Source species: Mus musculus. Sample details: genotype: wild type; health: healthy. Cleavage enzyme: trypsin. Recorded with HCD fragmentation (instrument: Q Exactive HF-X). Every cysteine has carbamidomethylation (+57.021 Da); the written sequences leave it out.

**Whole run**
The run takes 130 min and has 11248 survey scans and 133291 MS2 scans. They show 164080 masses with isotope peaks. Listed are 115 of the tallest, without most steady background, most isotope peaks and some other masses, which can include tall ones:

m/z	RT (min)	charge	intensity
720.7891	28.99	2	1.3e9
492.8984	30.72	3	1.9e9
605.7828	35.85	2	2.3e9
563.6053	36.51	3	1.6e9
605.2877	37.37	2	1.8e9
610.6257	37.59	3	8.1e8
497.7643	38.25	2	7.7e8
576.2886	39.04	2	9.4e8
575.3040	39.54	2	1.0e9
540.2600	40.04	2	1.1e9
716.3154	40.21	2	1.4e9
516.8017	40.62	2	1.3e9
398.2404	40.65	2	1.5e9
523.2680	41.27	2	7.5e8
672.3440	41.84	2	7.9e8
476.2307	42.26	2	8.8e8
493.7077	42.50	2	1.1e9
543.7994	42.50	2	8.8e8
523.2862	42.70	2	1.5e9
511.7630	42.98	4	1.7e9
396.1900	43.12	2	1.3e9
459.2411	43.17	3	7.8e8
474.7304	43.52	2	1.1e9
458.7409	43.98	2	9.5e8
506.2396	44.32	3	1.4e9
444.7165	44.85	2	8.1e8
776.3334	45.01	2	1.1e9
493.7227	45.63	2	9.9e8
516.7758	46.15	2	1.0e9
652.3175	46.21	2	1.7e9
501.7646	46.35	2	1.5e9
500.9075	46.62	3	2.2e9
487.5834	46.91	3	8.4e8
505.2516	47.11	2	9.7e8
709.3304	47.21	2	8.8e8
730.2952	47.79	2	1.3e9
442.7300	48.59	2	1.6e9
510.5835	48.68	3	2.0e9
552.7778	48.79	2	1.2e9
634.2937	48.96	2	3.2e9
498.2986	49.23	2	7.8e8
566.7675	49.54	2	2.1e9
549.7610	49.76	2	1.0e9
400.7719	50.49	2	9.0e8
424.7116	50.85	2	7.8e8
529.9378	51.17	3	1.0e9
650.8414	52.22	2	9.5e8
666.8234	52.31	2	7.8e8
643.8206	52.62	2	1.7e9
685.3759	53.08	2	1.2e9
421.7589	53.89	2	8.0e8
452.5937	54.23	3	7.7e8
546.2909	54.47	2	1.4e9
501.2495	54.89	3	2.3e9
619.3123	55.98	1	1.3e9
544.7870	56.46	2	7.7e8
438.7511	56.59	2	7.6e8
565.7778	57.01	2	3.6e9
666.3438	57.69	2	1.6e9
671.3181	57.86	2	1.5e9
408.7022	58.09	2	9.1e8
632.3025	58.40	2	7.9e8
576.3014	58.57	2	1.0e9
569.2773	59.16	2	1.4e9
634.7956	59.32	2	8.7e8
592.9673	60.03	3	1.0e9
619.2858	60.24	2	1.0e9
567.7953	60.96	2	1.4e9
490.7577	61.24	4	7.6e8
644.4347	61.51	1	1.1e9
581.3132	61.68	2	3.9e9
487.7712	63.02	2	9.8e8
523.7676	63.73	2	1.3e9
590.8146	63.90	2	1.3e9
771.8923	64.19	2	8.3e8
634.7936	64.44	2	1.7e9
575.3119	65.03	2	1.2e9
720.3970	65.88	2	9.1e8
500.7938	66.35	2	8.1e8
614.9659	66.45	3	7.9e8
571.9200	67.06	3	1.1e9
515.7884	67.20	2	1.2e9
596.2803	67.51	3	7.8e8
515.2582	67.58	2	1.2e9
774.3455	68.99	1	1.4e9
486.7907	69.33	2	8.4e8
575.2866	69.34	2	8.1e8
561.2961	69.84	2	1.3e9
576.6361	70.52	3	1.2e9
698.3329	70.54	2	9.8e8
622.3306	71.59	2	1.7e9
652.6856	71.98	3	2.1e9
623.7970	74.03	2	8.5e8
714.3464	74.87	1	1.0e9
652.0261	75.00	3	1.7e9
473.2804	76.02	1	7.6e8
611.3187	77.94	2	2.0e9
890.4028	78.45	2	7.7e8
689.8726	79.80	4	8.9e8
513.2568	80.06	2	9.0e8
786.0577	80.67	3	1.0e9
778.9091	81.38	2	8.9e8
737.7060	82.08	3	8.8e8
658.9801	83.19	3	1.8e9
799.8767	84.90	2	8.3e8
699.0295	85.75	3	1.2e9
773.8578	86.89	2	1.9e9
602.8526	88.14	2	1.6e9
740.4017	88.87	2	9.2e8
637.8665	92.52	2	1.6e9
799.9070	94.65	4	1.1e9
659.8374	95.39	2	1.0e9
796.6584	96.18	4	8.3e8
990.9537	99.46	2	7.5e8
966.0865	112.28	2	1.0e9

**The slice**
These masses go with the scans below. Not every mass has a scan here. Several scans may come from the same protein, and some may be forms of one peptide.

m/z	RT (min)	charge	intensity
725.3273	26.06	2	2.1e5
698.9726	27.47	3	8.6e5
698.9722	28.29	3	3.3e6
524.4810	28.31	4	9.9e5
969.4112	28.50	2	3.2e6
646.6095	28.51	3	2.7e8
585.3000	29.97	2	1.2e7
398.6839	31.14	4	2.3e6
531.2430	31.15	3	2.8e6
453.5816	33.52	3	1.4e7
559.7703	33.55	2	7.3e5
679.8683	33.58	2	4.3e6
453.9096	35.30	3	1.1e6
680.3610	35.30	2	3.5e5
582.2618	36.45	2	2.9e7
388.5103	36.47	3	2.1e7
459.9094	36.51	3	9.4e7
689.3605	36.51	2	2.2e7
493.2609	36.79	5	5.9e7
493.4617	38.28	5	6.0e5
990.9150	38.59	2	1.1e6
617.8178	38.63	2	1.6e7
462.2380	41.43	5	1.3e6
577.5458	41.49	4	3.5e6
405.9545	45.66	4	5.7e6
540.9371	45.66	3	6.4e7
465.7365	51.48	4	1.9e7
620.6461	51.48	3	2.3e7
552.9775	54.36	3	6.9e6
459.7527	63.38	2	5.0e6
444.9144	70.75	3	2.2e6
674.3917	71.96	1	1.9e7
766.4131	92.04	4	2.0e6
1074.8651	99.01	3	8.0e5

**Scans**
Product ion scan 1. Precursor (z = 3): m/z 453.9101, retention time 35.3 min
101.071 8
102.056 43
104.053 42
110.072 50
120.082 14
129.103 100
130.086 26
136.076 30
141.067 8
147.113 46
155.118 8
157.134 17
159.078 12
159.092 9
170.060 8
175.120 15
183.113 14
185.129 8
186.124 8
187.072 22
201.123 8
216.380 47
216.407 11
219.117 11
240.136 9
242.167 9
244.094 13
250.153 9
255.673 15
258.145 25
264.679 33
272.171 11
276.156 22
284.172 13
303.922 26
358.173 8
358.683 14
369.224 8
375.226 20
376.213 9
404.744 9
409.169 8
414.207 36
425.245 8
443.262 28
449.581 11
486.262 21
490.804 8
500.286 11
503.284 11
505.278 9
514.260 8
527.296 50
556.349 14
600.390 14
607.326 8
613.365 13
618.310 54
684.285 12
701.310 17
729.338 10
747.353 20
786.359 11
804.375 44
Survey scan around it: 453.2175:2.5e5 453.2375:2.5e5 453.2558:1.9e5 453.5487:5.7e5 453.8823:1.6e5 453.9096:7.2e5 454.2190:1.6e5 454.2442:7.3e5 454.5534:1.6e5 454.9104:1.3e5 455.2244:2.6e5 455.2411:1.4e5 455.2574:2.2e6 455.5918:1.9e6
Candidate sequences: {"LKGGSLGEN(+0.98)QVEK": 0.98}
Annotation: 101.071 -> Q immonium | 102.056 -> E immonium | 129.103 -> y1-H2O | 130.086 -> y1-NH3 | 147.113 -> y1 | 258.145 -> y2-H2O | 276.156 -> y2 | 375.226 -> y3 | 443.262 -> b5 | 486.262 -> y4-NH3 | 503.284 -> y4 | 556.349 -> b6 | 613.365 -> b7 | 618.310 -> y5 | 729.338 -> y6-H2O | 747.353 -> y6 | 786.359 -> y7-H2O | 804.375 -> y7

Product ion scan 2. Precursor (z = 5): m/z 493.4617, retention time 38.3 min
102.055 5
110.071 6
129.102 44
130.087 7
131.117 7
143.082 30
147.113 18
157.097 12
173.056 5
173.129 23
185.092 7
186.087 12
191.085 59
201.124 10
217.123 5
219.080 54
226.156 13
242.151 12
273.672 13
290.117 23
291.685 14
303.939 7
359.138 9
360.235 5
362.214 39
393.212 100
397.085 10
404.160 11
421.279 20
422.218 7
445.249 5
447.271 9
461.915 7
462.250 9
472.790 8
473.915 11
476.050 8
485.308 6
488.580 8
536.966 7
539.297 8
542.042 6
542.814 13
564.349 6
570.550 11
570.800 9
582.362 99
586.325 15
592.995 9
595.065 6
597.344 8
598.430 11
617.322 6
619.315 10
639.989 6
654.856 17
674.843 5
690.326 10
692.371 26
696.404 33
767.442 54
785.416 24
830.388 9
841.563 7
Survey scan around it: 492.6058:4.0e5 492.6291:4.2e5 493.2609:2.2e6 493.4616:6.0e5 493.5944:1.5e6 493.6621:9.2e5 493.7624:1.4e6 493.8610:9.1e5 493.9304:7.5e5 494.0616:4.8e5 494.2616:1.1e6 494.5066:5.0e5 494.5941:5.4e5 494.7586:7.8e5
Candidate sequences: {"SPDGNKSPAPKPSDLRPGDVSGKR at M+1": 0.60, "SPDGN(+0.98)KSPAPKPSDLRPGDVSGKR": 0.05, "none of these": 0.35}
A deamidated peptide is hard to tell from a heavier isotope of the unmodified one.
Annotation for the leading candidate: 157.097 -> a2 | 185.092 -> b2 | 273.672 -> y5++ | 360.235 -> y3 | 362.214 -> y10+++ | 447.271 -> y4 | 461.915 -> y13+++ | 462.250 -> y13+++ isotope | 536.966 -> y15+++ | 542.814 -> y10++ | 592.995 -> y17+++ | 692.371 -> y13++

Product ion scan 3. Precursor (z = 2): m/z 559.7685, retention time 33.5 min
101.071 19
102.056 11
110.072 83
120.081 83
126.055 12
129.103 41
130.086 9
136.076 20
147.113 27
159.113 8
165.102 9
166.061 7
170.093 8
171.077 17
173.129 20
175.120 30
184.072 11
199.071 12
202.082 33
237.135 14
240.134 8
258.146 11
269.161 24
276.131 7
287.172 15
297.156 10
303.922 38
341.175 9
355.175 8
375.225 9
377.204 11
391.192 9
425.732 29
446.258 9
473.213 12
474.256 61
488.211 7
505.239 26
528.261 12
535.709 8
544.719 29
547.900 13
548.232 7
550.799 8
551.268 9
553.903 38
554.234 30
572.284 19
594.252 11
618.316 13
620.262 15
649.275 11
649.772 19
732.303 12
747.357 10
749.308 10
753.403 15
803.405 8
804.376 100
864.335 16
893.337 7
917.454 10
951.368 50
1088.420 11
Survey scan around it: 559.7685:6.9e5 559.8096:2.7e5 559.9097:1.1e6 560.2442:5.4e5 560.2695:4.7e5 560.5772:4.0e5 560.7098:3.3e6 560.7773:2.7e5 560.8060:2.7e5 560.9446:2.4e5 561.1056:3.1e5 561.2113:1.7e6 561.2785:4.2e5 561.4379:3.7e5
Relative to scan 1, the neutral mass is about 241.19 Da lighter. The peaks in common include that scan's y1, y3, y5, y6 and y7. Moved by the same mass: scan 1's b5 to 202.082 (b3 here).
Candidate sequences: {"GGSLGEN(+0.98)QVEK": 0.80, "GGSLGENQ(+0.98)VEK": 0.20}
The doubt is over which residue is modified.
Annotation for the leading candidate: 101.071 -> Q immonium | 102.056 -> E immonium | 129.103 -> y1-H2O | 130.086 -> y1-NH3 | 147.113 -> y1 | 184.072 -> b3-H2O | 202.082 -> b3 | 258.146 -> y2-H2O | 297.156 -> b4-H2O | 375.225 -> y3 | 618.316 -> y5 | 747.357 -> y6 | 804.376 -> y7 | 917.454 -> y8

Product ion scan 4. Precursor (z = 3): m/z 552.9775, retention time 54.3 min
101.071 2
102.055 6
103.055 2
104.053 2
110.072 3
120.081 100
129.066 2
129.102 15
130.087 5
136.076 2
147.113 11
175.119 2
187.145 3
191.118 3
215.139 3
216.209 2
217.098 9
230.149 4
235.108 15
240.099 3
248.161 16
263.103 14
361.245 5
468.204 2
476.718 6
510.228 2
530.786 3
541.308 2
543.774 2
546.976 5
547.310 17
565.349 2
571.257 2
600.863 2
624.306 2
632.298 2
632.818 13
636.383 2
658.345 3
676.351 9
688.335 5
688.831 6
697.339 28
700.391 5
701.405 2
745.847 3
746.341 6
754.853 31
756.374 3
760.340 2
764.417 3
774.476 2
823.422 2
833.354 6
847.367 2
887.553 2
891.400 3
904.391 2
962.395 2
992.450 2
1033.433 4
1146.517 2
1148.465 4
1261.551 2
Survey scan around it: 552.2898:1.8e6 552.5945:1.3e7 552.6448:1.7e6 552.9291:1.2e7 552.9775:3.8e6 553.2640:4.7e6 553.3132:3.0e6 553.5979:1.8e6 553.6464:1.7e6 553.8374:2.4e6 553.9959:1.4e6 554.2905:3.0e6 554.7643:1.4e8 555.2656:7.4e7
Candidate sequences: {"QQEAALELEELKKK": 0.90}
Annotation: 101.071 -> a1 | 102.055 -> E immonium | 129.102 -> y1-H2O | 130.087 -> y1-NH3 | 147.113 -> y1 | 240.099 -> b2-NH3 | 510.228 -> b5-H2O | 546.976 -> precursor-H2O+++ | 547.310 -> precursor-NH3+++ | 565.349 -> y9++ | 600.863 -> y10++ | 624.306 -> b6-NH3 | 636.383 -> y11++ | 774.476 -> y6 | 887.553 -> y7

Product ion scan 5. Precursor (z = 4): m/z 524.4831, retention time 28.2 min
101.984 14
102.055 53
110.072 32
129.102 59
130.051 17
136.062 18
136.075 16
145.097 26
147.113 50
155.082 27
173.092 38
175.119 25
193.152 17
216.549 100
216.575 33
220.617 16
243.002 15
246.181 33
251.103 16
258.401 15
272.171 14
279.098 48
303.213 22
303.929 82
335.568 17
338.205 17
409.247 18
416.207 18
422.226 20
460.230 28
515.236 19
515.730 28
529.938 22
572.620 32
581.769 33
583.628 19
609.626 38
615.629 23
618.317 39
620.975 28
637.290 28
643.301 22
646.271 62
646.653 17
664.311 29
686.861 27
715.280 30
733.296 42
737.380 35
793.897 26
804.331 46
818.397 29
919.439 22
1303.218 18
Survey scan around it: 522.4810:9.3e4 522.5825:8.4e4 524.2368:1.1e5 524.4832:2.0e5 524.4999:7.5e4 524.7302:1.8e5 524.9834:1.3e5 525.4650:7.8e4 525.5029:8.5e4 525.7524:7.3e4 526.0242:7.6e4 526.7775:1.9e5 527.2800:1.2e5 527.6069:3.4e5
Candidate sequences: {"RMQN(+0.98)DSAENETAEGEEKR": 0.95}
Annotation: 102.055 -> E immonium | 136.062 -> b2-NH3++ | 175.119 -> y1 | 303.213 -> y2 | 416.207 -> b3 | 460.230 -> y8++ | 581.769 -> y10++ | 618.317 -> y5 | 637.290 -> y11-H2O++ | 715.280 -> b6-H2O | 733.296 -> b6 | 804.331 -> b7 | 818.397 -> y7 | 919.439 -> y8

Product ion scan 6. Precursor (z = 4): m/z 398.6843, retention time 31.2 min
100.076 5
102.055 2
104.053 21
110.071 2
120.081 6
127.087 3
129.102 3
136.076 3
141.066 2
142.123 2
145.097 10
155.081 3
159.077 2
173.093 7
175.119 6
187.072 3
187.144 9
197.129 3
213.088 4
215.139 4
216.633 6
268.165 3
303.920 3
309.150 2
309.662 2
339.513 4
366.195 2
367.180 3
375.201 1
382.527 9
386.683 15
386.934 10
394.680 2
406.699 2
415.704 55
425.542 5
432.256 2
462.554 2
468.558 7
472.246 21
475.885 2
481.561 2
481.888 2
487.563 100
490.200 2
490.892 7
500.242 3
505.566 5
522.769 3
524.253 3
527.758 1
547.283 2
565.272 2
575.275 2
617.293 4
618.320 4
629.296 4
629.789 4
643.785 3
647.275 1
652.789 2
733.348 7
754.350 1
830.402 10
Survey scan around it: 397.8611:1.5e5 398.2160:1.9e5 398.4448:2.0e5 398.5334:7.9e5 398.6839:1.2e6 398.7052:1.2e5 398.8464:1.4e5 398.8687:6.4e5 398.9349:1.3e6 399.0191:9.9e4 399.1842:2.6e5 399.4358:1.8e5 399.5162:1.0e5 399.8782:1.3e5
Candidate sequences: {"MGEEERERAEAER": 0.98}
Annotation: 102.055 -> E immonium | 104.053 -> M immonium | 175.119 -> y1 | 339.513 -> y8+++ | 366.195 -> y6++ | 375.201 -> y3 | 382.527 -> y9+++ | 425.542 -> y10+++ | 468.558 -> y11+++ | 487.563 -> y12+++ | 575.275 -> y5 | 629.296 -> y10-NH3++

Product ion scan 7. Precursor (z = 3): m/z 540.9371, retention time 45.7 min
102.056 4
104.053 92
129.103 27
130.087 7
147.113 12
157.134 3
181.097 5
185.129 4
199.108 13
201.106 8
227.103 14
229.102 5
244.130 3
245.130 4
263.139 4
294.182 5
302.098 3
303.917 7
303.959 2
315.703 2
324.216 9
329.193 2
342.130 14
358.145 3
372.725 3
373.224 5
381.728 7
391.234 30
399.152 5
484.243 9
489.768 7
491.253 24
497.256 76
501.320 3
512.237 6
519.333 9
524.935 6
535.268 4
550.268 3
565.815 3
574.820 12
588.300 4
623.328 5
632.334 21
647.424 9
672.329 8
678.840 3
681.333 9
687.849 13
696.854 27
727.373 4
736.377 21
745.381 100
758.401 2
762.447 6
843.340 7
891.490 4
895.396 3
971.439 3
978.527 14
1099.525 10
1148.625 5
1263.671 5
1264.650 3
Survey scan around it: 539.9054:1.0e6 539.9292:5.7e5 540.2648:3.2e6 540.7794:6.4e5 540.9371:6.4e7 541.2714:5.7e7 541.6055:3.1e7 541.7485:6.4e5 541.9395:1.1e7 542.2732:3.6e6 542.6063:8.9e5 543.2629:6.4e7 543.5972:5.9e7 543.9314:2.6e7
Candidate sequences: {"MPEDGLSEDKKPFK": 0.99}
Annotation: 102.056 -> E immonium | 104.053 -> M immonium | 129.103 -> y1-H2O | 130.087 -> y1-NH3 | 147.113 -> y1 | 199.108 -> internal PE-CO | 201.106 -> a2 | 227.103 -> internal PE | 229.102 -> b2 | 244.130 -> internal DK | 245.130 -> internal PF | 294.182 -> y2 | 302.098 -> internal EDG | 315.703 -> y5-NH3++ | 324.216 -> y5++ | 342.130 -> internal PED | 358.145 -> b3 | 372.725 -> y6-H2O++ | 373.224 -> y3-H2O | 381.728 -> y6++ | 391.234 -> y3 | 399.152 -> internal PEDG | 489.768 -> y8++ | 497.256 -> y13+++ | 501.320 -> y4-H2O | 512.237 -> internal PEDGL | 519.333 -> y4 | 565.815 -> y10-H2O++ | 574.820 -> y10++ | 623.328 -> y11-H2O++ | 632.334 -> y11++ | 647.424 -> y5 | 687.849 -> y12-H2O++ | 696.854 -> y12++ | 736.377 -> y13-H2O++ | 745.381 -> y13++ | 762.447 -> y6 | 891.490 -> y7 | 978.527 -> y8 | 1148.625 -> y10 | 1263.671 -> y11

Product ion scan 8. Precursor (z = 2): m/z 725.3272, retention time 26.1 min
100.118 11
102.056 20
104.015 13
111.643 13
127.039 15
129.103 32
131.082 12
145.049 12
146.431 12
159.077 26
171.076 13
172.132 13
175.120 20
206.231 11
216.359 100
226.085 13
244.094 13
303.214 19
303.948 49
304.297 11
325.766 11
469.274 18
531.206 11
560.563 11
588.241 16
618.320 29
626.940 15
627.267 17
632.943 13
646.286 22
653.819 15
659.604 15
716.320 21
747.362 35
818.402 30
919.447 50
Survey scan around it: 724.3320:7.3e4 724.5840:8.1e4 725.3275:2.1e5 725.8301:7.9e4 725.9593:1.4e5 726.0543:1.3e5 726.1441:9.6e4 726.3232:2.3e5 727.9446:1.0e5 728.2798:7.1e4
Relative to scan 5, this peptide measures about 645.26 Da lighter. Recurring here: scan 5's y1, y2, y5, y7 and y8.
Candidate sequences: {"SAENETAEGEEKR": 0.99}
Annotation: 102.056 -> E immonium | 131.082 -> a2 | 159.077 -> b2 | 175.120 -> y1 | 303.214 -> y2 | 531.206 -> b5 | 618.320 -> y5 | 646.286 -> y11++ | 716.320 -> precursor-H2O++ | 747.362 -> y6 | 818.402 -> y7 | 919.447 -> y8

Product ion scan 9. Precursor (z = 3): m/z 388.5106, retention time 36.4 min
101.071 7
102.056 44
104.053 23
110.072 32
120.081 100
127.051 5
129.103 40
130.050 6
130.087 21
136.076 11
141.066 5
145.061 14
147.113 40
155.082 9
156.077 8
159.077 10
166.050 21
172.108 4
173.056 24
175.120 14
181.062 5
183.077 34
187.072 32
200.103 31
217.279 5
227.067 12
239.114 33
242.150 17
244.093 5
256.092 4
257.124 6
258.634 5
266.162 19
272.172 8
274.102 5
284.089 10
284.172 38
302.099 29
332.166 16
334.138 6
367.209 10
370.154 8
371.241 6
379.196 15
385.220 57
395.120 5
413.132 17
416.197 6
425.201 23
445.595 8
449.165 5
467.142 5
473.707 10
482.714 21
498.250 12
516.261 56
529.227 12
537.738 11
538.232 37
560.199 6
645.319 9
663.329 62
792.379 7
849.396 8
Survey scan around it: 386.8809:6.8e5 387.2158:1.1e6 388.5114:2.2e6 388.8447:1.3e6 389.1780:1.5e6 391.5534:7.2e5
Candidate sequences: {"AQN(+0.98)GEFMTHK": 0.99}
Annotation: 101.071 -> Q immonium | 102.056 -> E immonium | 104.053 -> M immonium | 110.072 -> H immonium | 120.081 -> F immonium | 129.103 -> y1-H2O | 130.087 -> y1-NH3 | 145.061 -> internal N(+0.98)G-CO | 147.113 -> y1 | 159.077 -> internal GE-CO | 172.108 -> a2 | 173.056 -> internal N(+0.98)G | 183.077 -> b2-NH3 | 187.072 -> internal GE | 200.103 -> b2 | 239.114 -> internal TH | 244.093 -> internal QN(+0.98) | 258.634 -> y4++ | 266.162 -> y2-H2O | 284.089 -> internal N(+0.98)GE-H2O | 284.172 -> y2 | 302.099 -> internal N(+0.98)GE | 332.166 -> y5++ | 334.138 -> internal GEF | 367.209 -> y3-H2O | 370.154 -> internal MTH | 385.220 -> y3 | 416.197 -> y7-H2O++ | 425.201 -> y7++ | 449.165 -> internal N(+0.98)GEF | 473.707 -> y8-H2O++ | 482.714 -> y8++ | 498.250 -> y4-H2O | 516.261 -> y4 | 537.738 -> y9-H2O++ | 538.232 -> y9-NH3++ | 645.319 -> y5-H2O | 663.329 -> y5 | 792.379 -> y6 | 849.396 -> y7

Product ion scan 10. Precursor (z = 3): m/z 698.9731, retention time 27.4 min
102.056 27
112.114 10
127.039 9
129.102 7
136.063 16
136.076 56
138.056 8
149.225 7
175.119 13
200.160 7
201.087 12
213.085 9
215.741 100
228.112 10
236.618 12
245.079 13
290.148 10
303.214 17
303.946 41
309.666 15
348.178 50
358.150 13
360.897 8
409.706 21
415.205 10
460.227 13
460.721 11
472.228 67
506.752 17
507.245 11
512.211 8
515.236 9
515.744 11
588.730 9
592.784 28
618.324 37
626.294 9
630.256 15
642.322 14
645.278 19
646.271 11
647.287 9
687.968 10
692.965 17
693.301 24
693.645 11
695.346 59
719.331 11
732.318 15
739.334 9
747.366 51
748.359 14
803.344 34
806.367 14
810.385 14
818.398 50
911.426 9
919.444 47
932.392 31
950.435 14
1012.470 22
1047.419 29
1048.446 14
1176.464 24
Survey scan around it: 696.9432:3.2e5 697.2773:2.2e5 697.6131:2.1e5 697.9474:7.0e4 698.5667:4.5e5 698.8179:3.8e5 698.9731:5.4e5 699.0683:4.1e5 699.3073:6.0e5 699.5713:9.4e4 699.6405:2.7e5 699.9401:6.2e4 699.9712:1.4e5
Candidate sequences: {"RMQNDSAEN(+0.98)ETAEGEEKR": 0.40, "none of these": 0.60}
Annotation: 102.056 -> E immonium | 136.063 -> b2-NH3++ | 175.119 -> y1 | 303.214 -> y2 | 309.666 -> y5++ | 358.150 -> b6-NH3++ | 409.706 -> y7++ | 460.227 -> y8++ | 515.744 -> y9-H2O++ | 588.730 -> b10++ | 618.324 -> y5 | 630.256 -> b11-H2O++ | 645.278 -> b5 | 692.965 -> precursor-H2O+++ | 693.301 -> precursor-NH3+++ | 732.318 -> b6 | 747.366 -> y6 | 803.344 -> b7 | 818.398 -> y7 | 919.444 -> y8 | 932.392 -> b8 | 1047.419 -> b9 | 1176.464 -> b10

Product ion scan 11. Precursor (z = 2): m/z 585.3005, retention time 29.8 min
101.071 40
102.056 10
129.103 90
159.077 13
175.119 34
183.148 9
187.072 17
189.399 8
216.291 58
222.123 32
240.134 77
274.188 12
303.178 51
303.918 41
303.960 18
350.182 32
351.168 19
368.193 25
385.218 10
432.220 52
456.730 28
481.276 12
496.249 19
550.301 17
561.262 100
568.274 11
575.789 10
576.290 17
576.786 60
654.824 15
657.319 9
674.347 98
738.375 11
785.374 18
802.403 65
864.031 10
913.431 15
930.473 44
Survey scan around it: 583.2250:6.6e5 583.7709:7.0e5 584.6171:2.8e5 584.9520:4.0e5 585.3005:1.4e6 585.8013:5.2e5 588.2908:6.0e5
Candidate sequences: {"(-17.03)-QKQQLEEQR": 0.99}
Annotation: 101.071 -> Q immonium | 102.056 -> E immonium | 175.119 -> y1 | 222.123 -> b2-H2O | 240.134 -> b2 | 303.178 -> y2 | 350.182 -> b3-H2O | 351.168 -> b3-NH3 | 368.193 -> b3 | 385.218 -> internal KQQ | 432.220 -> y3 | 456.730 -> y7-H2O++ | 496.249 -> b4 | 561.262 -> y4 | 576.290 -> precursor-H2O++ | 576.786 -> precursor-NH3++ | 657.319 -> y5-NH3 | 674.347 -> y5 | 738.375 -> b6 | 785.374 -> y6-NH3 | 802.403 -> y6 | 913.431 -> y7-NH3

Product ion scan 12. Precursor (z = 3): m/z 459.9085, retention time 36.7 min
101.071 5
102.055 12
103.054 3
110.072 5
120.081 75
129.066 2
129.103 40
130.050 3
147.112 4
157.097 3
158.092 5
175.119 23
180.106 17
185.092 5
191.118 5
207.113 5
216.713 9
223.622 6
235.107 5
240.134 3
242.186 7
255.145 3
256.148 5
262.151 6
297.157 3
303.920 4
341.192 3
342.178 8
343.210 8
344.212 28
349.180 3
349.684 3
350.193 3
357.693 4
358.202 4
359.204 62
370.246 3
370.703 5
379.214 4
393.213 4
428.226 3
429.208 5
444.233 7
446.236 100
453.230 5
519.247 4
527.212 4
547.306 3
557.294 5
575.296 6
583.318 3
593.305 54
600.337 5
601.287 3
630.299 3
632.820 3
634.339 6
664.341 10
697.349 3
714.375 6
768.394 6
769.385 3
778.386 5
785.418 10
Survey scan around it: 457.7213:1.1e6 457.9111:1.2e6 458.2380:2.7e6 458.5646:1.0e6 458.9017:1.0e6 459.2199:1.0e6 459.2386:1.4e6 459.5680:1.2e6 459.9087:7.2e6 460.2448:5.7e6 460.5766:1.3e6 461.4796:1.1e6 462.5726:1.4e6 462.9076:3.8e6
Candidate sequences: {"LKQTENAFSPSR": 0.99}
Annotation: 101.071 -> Q immonium | 102.055 -> E immonium | 120.081 -> F immonium | 157.097 -> internal SP-CO | 158.092 -> y1-NH3 | 175.119 -> y1 | 180.106 -> y3++ | 185.092 -> internal SP | 207.113 -> internal FS-CO | 223.622 -> y4++ | 235.107 -> internal FS | 242.186 -> b2 | 262.151 -> y2 | 297.157 -> y5++ | 341.192 -> y3-H2O | 342.178 -> y3-NH3 | 349.180 -> b6-NH3++ | 357.693 -> b6++ | 359.204 -> y3 | 370.246 -> b3 | 393.213 -> b7++ | 428.226 -> y4-H2O | 429.208 -> y4-NH3 | 446.236 -> y4 | 575.296 -> y5-H2O | 593.305 -> y5 | 600.337 -> b5 | 632.820 -> y11++ | 664.341 -> y6 | 697.349 -> b6-NH3 | 714.375 -> b6 | 768.394 -> b7-NH3 | 778.386 -> y7 | 785.418 -> b7

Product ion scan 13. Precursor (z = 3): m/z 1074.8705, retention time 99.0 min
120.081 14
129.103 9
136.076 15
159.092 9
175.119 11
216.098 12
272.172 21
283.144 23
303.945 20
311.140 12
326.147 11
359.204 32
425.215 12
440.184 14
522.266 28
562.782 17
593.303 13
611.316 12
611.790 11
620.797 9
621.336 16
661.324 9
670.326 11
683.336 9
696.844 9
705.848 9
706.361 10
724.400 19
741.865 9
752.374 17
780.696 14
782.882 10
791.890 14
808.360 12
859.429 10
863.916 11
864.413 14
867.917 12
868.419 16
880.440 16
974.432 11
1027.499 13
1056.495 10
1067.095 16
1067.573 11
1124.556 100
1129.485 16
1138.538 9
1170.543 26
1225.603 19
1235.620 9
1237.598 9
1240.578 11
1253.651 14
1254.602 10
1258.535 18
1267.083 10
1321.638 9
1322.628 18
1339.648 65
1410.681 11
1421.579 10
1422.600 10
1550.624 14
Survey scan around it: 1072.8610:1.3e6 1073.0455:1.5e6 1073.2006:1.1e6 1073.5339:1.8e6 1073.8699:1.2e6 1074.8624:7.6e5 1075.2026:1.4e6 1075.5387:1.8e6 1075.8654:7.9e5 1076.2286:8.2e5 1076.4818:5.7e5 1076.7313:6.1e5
Candidate sequences: {"TSHVSVLGEDGSAVAATSTINTPFGAMVYSPR": 0.99}
Annotation: 120.081 -> F immonium | 136.076 -> Y immonium | 175.119 -> y1 | 216.098 -> internal NT | 272.172 -> y2 | 326.147 -> b3 | 359.204 -> y3 | 425.215 -> b4 | 522.266 -> y4 | 562.782 -> y10++ | 593.303 -> b6-H2O | 611.316 -> b6 | 611.790 -> b13-H2O++ | 620.797 -> b13++ | 621.336 -> y5 | 661.324 -> b14-H2O++ | 670.326 -> b14++ | 696.844 -> b15-H2O++ | 705.848 -> b15++ | 724.400 -> b7 | 752.374 -> y6 | 782.882 -> b17-H2O++ | 791.890 -> b17++ | 880.440 -> y8 | 1027.499 -> y9 | 1124.556 -> y10 | 1225.603 -> y11 | 1240.578 -> b13 | 1321.638 -> b14-H2O | 1322.628 -> y12-NH3 | 1339.648 -> b14 | 1410.681 -> b15

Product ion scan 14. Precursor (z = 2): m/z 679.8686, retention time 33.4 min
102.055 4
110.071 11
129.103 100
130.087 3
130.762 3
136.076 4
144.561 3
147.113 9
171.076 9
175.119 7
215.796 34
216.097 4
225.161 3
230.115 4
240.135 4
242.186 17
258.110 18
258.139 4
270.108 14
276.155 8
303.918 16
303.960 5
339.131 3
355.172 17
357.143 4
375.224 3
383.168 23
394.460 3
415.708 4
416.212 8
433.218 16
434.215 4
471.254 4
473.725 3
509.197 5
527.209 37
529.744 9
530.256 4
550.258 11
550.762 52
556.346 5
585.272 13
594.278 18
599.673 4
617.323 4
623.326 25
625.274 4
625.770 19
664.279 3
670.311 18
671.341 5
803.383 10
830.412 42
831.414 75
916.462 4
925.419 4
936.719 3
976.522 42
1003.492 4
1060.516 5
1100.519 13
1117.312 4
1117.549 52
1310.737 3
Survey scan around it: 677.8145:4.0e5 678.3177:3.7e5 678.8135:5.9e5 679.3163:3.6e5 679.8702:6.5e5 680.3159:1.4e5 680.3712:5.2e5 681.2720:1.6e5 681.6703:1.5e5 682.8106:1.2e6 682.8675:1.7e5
Relative to scan 1, this peptide measures about 0.99 Da lighter. The peaks in common include that scan's b6, y1, y2 and y3. Moved by the same mass: that scan's y5 to 617.323, y7 to 803.383.
Candidate sequences: {"LKGGSLGENQVEK": 0.99}
Annotation: 102.055 -> E immonium | 129.103 -> y1-H2O | 130.087 -> y1-NH3 | 147.113 -> y1 | 225.161 -> b2-NH3 | 242.186 -> b2 | 276.155 -> y2 | 375.224 -> y3 | 550.762 -> y11-NH3++ | 556.346 -> b6 | 617.323 -> y5 | 623.326 -> y12++ | 671.341 -> precursor-NH3++ | 803.383 -> y7 | 916.462 -> y8 | 1003.492 -> y9 | 1060.516 -> y10 | 1100.519 -> y11-NH3 | 1117.549 -> y11

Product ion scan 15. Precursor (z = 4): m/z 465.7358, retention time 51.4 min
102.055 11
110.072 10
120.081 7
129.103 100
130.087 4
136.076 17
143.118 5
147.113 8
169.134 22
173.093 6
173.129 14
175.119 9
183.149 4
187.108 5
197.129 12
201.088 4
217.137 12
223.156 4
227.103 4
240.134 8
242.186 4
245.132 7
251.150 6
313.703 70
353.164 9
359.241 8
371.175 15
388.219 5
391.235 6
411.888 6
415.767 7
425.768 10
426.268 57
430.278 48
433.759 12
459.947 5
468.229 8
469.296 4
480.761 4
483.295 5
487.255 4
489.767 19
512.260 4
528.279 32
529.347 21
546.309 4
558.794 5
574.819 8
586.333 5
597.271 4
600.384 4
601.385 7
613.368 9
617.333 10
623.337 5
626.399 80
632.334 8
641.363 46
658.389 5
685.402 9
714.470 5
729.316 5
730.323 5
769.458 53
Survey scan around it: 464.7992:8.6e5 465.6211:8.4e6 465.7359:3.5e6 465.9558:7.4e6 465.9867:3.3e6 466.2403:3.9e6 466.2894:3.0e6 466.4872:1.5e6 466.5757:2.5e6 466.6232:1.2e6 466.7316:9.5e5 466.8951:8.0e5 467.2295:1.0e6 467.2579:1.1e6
Relative to scan 7, the neutral mass is about 239.12 Da heavier. Shared peaks include that scan's y1, y3, y8++, y10++ and y11++. Moved by the same mass: that scan's b2 to 468.229 (b4 here), b3 to 597.271 (b5 here).
Candidate sequences: {"(-17.03)-QKMPEDGLSEDKKPFK": 0.90}
Annotation: 102.055 -> E immonium | 120.081 -> F immonium | 129.103 -> y1-H2O | 130.087 -> y1-NH3 | 147.113 -> y1 | 240.134 -> b2 | 353.164 -> b3-H2O | 371.175 -> b3 | 391.235 -> y3 | 468.229 -> b4 | 480.761 -> y8-H2O++ | 489.767 -> y8++ | 546.309 -> y9++ | 574.819 -> y10++ | 597.271 -> b5 | 632.334 -> y11++
Likely co-fragmented peptide: LREELKPVALAR, 3+, precursor 465.62. Ions: 175.119 -> y1 | 359.241 -> y3 | 430.278 -> y4 | 528.279 -> b4 | 529.347 -> y5 | 626.399 -> y6 | 641.363 -> b5 | 769.458 -> b6

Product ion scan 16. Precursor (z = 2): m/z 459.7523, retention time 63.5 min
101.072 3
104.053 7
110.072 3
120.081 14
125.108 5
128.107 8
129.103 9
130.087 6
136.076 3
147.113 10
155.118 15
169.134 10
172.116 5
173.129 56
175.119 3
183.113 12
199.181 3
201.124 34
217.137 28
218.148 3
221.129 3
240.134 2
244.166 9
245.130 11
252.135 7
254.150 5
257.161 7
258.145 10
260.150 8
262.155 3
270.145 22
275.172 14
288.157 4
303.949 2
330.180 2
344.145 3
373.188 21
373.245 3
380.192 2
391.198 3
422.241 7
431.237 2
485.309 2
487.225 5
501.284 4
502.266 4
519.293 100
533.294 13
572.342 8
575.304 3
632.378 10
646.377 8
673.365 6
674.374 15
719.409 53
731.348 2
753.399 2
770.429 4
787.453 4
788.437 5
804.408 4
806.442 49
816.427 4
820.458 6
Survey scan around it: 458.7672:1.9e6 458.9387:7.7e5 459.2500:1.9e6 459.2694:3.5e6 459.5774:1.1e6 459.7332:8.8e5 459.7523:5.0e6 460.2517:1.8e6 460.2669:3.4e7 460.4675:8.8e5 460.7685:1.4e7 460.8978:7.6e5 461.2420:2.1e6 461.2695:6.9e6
Candidate sequences: {"MLVEDIAK": 0.99}
Annotation: 104.053 -> M immonium | 129.103 -> y1-H2O | 130.087 -> y1-NH3 | 147.113 -> y1 | 201.124 -> y2-NH3 | 217.137 -> a2 | 218.148 -> y2 | 245.130 -> b2 | 288.157 -> y5++ | 575.304 -> y5 | 674.374 -> y6 | 770.429 -> y7-NH3 | 787.453 -> y7
Likely co-fragmented peptide: LSSLPFQK, 2+, precursor 460.27. Ions: 275.172 -> y2 | 422.241 -> y3 | 519.293 -> y4 | 632.378 -> y5 | 719.409 -> y6 | 806.442 -> y7

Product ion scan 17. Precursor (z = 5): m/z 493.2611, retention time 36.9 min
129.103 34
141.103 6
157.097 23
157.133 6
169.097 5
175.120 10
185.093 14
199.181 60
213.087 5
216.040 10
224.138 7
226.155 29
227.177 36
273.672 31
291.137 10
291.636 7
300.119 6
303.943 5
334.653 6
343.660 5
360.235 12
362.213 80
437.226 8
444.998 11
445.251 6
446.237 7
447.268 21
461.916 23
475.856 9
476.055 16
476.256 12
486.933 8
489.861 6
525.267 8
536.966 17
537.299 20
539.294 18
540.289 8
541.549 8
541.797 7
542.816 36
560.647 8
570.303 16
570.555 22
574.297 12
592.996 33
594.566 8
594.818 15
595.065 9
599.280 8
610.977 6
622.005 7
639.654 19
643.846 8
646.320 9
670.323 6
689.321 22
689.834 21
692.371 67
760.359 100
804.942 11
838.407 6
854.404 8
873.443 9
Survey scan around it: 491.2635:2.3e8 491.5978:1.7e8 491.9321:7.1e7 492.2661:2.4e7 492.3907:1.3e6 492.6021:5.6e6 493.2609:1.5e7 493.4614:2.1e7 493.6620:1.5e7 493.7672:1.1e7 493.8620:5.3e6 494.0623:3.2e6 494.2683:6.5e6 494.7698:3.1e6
Candidate sequences: {"SPDGNKSPAPKPSDLRPGDVSGKR": 0.99}
Annotation: 141.103 -> internal PA-CO | 157.097 -> a2 | 169.097 -> internal PA | 175.120 -> y1 | 185.093 -> b2 | 213.087 -> internal PD | 224.138 -> y4++ | 226.155 -> internal PK | 273.672 -> y5++ | 291.137 -> b6-H2O++ | 300.119 -> b3 | 334.653 -> b7-H2O++ | 343.660 -> b7++ | 360.235 -> y3 | 362.213 -> y10+++ | 447.268 -> y4 | 461.916 -> y13+++ | 475.856 -> y23^5 | 476.055 -> y23^5 isotope | 476.256 -> y23^5 2nd isotope | 489.861 -> precursor-NH3^5 | 525.267 -> internal PKPSD | 536.966 -> y15+++ | 537.299 -> y15+++ isotope | 542.816 -> y10++ | 560.647 -> y16+++ | 592.996 -> y17+++ | 599.280 -> b6 | 622.005 -> y18+++ | 639.654 -> b19+++ | 643.846 -> y12++ | 689.834 -> b14++ | 692.371 -> y13++ | 804.942 -> y15++ | 854.404 -> b9
Likely co-fragmented peptide: LLADQAEAR, 2+, precursor 493.77. Ions: 227.177 -> b2 | 446.237 -> y4 | 574.297 -> y5 | 689.321 -> y6 | 760.359 -> y7 | 873.443 -> y8

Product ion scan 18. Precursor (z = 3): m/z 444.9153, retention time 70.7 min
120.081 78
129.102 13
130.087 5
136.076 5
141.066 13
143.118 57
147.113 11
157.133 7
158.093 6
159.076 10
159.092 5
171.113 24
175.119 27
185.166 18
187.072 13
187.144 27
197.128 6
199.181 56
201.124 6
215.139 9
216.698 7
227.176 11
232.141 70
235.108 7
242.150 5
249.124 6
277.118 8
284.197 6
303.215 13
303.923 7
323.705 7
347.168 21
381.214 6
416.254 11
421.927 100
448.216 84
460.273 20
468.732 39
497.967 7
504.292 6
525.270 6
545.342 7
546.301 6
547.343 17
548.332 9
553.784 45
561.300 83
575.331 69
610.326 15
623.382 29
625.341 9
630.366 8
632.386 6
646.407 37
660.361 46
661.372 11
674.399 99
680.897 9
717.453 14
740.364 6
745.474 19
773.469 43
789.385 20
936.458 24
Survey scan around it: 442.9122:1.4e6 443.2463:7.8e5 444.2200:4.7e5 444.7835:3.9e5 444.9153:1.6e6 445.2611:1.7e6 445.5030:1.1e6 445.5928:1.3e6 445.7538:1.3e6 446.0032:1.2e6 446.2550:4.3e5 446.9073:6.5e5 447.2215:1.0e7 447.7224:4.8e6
Candidate sequences: {"LLGIFENQDRK": 0.99}
Annotation: 120.081 -> F immonium | 129.102 -> y1-H2O | 130.087 -> y1-NH3 | 147.113 -> y1 | 199.181 -> a2 | 227.176 -> b2 | 284.197 -> b3 | 303.215 -> y2 | 468.732 -> y7++ | 525.270 -> y8++ | 546.301 -> y4 | 553.784 -> y9++ | 610.326 -> y10++ | 789.385 -> y6 | 936.458 -> y7
Likely co-fragmented peptide: TRVFAVVITDGR, 3+, precursor 445.26. Ions: 175.119 -> y1 | 232.141 -> y2 | 347.168 -> y3 | 448.216 -> y4 | 504.292 -> b4 | 561.300 -> y5 | 575.331 -> b5 | 674.399 -> b6 | 773.469 -> b7

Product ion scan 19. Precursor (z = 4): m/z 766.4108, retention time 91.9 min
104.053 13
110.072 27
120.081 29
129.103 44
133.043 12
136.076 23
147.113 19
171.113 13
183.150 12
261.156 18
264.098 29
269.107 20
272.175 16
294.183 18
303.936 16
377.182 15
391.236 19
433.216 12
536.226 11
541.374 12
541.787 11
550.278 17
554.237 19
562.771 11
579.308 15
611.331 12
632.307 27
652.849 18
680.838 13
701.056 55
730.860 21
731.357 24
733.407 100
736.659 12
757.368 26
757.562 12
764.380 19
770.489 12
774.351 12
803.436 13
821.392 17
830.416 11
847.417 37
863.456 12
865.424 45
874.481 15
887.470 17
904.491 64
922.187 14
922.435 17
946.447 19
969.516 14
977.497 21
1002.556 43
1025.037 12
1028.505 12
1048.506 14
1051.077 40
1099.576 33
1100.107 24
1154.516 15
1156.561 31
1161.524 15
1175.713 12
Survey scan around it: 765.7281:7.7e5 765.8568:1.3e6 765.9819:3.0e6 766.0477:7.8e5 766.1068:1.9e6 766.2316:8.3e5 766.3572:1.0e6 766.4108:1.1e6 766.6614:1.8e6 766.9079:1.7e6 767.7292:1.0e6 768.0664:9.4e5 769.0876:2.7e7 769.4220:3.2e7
Candidate sequences: {"HMPTSPITPPPVPGERPPSSMVPSILVNK": 0.90}
Annotation: 104.053 -> M immonium | 110.072 -> H immonium | 129.103 -> y1-H2O | 147.113 -> y1 | 261.156 -> y2 | 269.107 -> b2 | 294.183 -> internal PPV | 391.236 -> internal PPPV | 433.216 -> b8++ | 536.226 -> b5-H2O | 554.237 -> b5 | 701.056 -> y20+++ | 733.407 -> y21+++ | 764.380 -> b7 | 847.417 -> b8-H2O | 865.424 -> b8 | 904.491 -> y17++ | 1002.556 -> y19++ | 1051.077 -> y20++

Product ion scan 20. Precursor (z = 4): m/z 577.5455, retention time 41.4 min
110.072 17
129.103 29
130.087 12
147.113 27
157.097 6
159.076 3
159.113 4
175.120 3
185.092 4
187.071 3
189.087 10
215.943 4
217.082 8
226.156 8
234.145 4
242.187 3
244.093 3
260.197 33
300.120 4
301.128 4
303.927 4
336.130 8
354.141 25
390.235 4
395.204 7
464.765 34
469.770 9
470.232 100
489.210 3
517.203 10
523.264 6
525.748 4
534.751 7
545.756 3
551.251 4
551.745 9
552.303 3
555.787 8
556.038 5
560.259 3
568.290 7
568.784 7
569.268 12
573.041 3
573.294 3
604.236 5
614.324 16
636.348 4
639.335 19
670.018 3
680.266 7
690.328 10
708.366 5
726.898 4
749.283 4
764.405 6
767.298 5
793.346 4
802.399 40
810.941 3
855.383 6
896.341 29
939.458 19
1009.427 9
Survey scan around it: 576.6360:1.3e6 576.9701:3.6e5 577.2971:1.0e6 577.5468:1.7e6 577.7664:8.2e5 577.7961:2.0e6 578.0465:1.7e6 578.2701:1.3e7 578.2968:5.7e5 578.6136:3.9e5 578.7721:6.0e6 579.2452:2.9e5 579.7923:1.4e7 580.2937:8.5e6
Candidate sequences: {"SPDGN(+0.98)KSPAPKPSDLRPGDVSGK": 0.85, "none of these": 0.15}
Annotation: 129.103 -> y1-H2O | 130.087 -> y1-NH3 | 147.113 -> y1 | 157.097 -> a2 | 185.092 -> b2 | 300.120 -> b3 | 390.235 -> y4 | 464.765 -> y9++ | 555.787 -> y22++++ | 556.038 -> y22++++ isotope | 573.041 -> precursor-H2O++++ | 573.294 -> precursor-NH3++++ | 614.324 -> y12++ | 670.018 -> y20+++ | 690.328 -> b14++ | 708.366 -> y21+++ | 726.898 -> y14++ | 810.941 -> y16++ | 855.383 -> b9

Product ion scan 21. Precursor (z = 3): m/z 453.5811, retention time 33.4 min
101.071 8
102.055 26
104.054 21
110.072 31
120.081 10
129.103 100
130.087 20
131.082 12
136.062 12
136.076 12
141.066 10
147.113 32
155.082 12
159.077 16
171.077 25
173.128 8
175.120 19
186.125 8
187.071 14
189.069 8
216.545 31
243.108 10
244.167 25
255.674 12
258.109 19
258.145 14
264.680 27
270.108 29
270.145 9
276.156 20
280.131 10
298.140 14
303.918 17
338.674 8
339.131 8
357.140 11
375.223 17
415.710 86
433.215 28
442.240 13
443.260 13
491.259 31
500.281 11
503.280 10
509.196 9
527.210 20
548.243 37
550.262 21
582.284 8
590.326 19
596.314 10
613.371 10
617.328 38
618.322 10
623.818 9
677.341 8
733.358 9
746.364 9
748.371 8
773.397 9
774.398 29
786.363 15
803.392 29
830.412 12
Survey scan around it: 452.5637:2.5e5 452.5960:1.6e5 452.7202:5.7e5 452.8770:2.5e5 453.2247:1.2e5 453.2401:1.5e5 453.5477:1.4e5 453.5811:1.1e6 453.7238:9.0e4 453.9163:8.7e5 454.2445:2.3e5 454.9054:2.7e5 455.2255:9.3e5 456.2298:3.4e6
Same neutral mass as scan 14, at another charge and at about the same time. The peaks in common include scan 14's y1, y2, y3, y5 and y7.
Candidate sequences: {"LKGGSLGENQVEK": 0.99}
Annotation: 101.071 -> Q immonium | 102.055 -> E immonium | 129.103 -> y1-H2O | 130.087 -> y1-NH3 | 147.113 -> y1 | 258.145 -> y2-H2O | 276.156 -> y2 | 375.223 -> y3 | 443.260 -> b5 | 503.280 -> y4 | 550.262 -> y11-H2O++ | 613.371 -> b7 | 617.328 -> y5 | 746.364 -> y6 | 786.363 -> y7-NH3 | 803.392 -> y7

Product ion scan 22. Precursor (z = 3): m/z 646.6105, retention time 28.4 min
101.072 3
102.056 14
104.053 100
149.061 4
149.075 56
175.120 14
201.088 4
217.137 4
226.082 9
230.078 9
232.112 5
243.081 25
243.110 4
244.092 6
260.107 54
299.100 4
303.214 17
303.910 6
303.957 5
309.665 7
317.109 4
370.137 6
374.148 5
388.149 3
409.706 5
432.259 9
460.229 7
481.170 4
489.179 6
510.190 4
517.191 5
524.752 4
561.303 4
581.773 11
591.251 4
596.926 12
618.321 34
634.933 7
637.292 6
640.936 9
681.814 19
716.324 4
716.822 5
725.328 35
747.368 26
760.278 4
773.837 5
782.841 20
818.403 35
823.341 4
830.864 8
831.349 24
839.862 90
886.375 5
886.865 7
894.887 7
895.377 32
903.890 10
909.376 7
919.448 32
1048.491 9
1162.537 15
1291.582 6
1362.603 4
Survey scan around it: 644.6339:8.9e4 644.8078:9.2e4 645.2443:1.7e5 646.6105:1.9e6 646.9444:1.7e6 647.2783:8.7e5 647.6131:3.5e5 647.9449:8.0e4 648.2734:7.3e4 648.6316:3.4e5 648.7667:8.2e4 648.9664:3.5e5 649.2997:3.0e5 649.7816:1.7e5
Relative to scan 8, this peptide measures about 488.17 Da heavier. Recurring here: that scan's y1, y2, y5, y6, y7 and y8.
Candidate sequences: {"MQNDSAENETAEGEEKR": 0.99}
Annotation: 101.072 -> Q immonium | 102.056 -> E immonium | 104.053 -> M immonium | 175.120 -> y1 | 201.088 -> internal AE | 226.082 -> internal EN-H2O | 230.078 -> internal ND | 232.112 -> a2 | 243.081 -> b2-NH3 | 243.110 -> internal QN | 244.092 -> internal EN | 260.107 -> b2 | 299.100 -> internal NDS-H2O | 303.214 -> y2 | 309.665 -> y5++ | 317.109 -> internal NDS | 374.148 -> b3 | 388.149 -> internal NDSA | 409.706 -> y7++ | 432.259 -> y3 | 460.229 -> y8++ | 489.179 -> b4 | 524.752 -> y9++ | 561.303 -> y4 | 581.773 -> y10++ | 618.321 -> y5 | 637.292 -> y11-H2O++ | 640.936 -> precursor-NH3+++ | 681.814 -> y12++ | 716.324 -> y13-H2O++ | 716.822 -> y13-NH3++ | 725.328 -> y13++ | 747.368 -> y6 | 773.837 -> y14-H2O++ | 782.841 -> y14++ | 818.403 -> y7 | 830.864 -> y15-H2O++ | 831.349 -> y15-NH3++ | 839.862 -> y15++ | 894.887 -> y16-H2O++ | 895.377 -> y16-NH3++ | 903.890 -> y16++ | 919.448 -> y8 | 1048.491 -> y9 | 1162.537 -> y10 | 1291.582 -> y11 | 1362.603 -> y12

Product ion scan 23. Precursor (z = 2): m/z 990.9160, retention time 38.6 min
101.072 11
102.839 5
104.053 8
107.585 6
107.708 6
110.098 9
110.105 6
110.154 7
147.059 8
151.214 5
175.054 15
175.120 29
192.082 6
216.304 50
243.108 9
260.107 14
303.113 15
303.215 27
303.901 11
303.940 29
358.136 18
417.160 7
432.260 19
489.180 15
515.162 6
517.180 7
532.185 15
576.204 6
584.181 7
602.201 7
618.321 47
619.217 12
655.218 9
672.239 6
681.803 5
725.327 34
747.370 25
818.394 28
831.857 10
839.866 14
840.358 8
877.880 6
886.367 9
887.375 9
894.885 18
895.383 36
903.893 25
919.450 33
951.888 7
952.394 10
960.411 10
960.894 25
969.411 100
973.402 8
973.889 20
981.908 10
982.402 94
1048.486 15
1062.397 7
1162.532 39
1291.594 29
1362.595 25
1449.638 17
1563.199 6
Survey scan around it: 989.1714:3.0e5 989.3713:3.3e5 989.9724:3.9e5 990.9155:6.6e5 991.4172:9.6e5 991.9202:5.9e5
Against scan 22, this peptide measures about 43.01 Da heavier. The peaks in common include that scan's y9, y10, y11, y12, y12++, y13++, y15++ and y16++. Shifted by that mass: that scan's b2 to 303.113, b3 to 417.160, b4 to 532.185.
Candidate sequences: {"(+43.01)-MQNDSAENETAEGEEKR": 0.90}
Annotation: 101.072 -> Q immonium | 104.053 -> M immonium | 147.059 -> a1 | 175.054 -> b1 | 175.120 -> y1 | 243.108 -> internal QN | 303.113 -> b2 | 303.215 -> y2 | 358.136 -> internal QND | 417.160 -> b3 | 432.260 -> y3 | 515.162 -> b4-NH3 | 532.185 -> b4 | 618.321 -> y5 | 619.217 -> b5 | 672.239 -> b6-H2O | 681.803 -> y12++ | 725.327 -> y13++ | 747.370 -> y6 | 818.394 -> y7 | 839.866 -> y15++ | 894.885 -> y16-H2O++ | 895.383 -> y16-NH3++ | 903.893 -> y16++ | 919.450 -> y8 | 981.908 -> precursor-H2O++ | 982.402 -> precursor-NH3++ | 1048.486 -> y9 | 1062.397 -> b9 | 1162.532 -> y10 | 1291.594 -> y11 | 1362.595 -> y12 | 1449.638 -> y13

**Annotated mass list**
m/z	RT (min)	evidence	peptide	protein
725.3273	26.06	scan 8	SAENETAEGEEKR	Cald1
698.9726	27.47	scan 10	RMQNDSAEN(+0.98)ETAEGEEKR (only a guess)	Cald1, if the peptide is right
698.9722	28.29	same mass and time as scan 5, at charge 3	RMQN(+0.98)DSAENETAEGEEKR	Cald1
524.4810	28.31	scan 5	RMQN(+0.98)DSAENETAEGEEKR	Cald1
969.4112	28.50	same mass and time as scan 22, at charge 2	MQNDSAENETAEGEEKR	Cald1
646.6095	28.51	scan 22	MQNDSAENETAEGEEKR	Cald1
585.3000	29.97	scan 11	(-17.03)-QKQQLEEQR	Cald1
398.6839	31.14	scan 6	MGEEERERAEAER	Cald1
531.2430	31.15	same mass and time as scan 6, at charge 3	MGEEERERAEAER	Cald1
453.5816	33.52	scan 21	LKGGSLGENQVEK	Cald1
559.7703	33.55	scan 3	GGSLGEN(+0.98)QVEK (site uncertain)	Cald1
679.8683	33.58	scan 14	LKGGSLGENQVEK	Cald1
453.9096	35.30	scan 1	LKGGSLGEN(+0.98)QVEK	Cald1
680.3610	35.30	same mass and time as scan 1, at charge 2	LKGGSLGEN(+0.98)QVEK	Cald1
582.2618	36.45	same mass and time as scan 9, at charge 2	AQN(+0.98)GEFMTHK	Cald1
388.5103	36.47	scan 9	AQN(+0.98)GEFMTHK	Cald1
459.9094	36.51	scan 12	LKQTENAFSPSR	a variant or close relative of Cald1
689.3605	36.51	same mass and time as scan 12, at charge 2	LKQTENAFSPSR	a variant or close relative of Cald1
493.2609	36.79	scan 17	SPDGNKSPAPKPSDLRPGDVSGKR	Cald1
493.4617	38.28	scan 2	SPDGNKSPAPKPSDLRPGDVSGKR at M+1 (uncertain)	Cald1, if the peptide is right
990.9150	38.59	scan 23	(+43.01)-MQNDSAENETAEGEEKR	Cald1
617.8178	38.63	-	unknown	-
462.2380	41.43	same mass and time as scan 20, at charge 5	SPDGN(+0.98)KSPAPKPSDLRPGDVSGK	Cald1
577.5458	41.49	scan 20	SPDGN(+0.98)KSPAPKPSDLRPGDVSGK	Cald1
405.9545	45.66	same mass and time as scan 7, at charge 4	MPEDGLSEDKKPFK	Cald1
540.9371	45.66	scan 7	MPEDGLSEDKKPFK	Cald1
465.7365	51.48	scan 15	(-17.03)-QKMPEDGLSEDKKPFK	Cald1
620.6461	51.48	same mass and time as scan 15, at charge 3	(-17.03)-QKMPEDGLSEDKKPFK	Cald1
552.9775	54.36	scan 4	QQEAALELEELKKK	Cald1
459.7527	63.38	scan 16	MLVEDIAK	Ggt5
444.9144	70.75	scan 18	LLGIFENQDRK	Nudt4
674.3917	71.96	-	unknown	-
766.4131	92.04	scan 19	HMPTSPITPPPVPGERPPSSMVPSILVNK	Ggt5
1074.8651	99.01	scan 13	TSHVSVLGEDGSAVAATSTINTPFGAMVYSPR	Ggt5

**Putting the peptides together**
- Scans 1, 3, 4, 5, 6, 7, 8, 9, 11, 12, 14, 15, 17, 20, 21, 22 and 23: 14 peptides of Caldesmon 1 (Cald1, E9QA15) or of its close relatives. Scans 2 and 10 may belong here too.
- Scans 13, 16 and 19: 3 peptides of Glutathione hydrolase 5 proenzyme (Ggt5, Q9Z2A9). These scans cover residues 243-250, 389-420 and 436-464 of its 573 residues.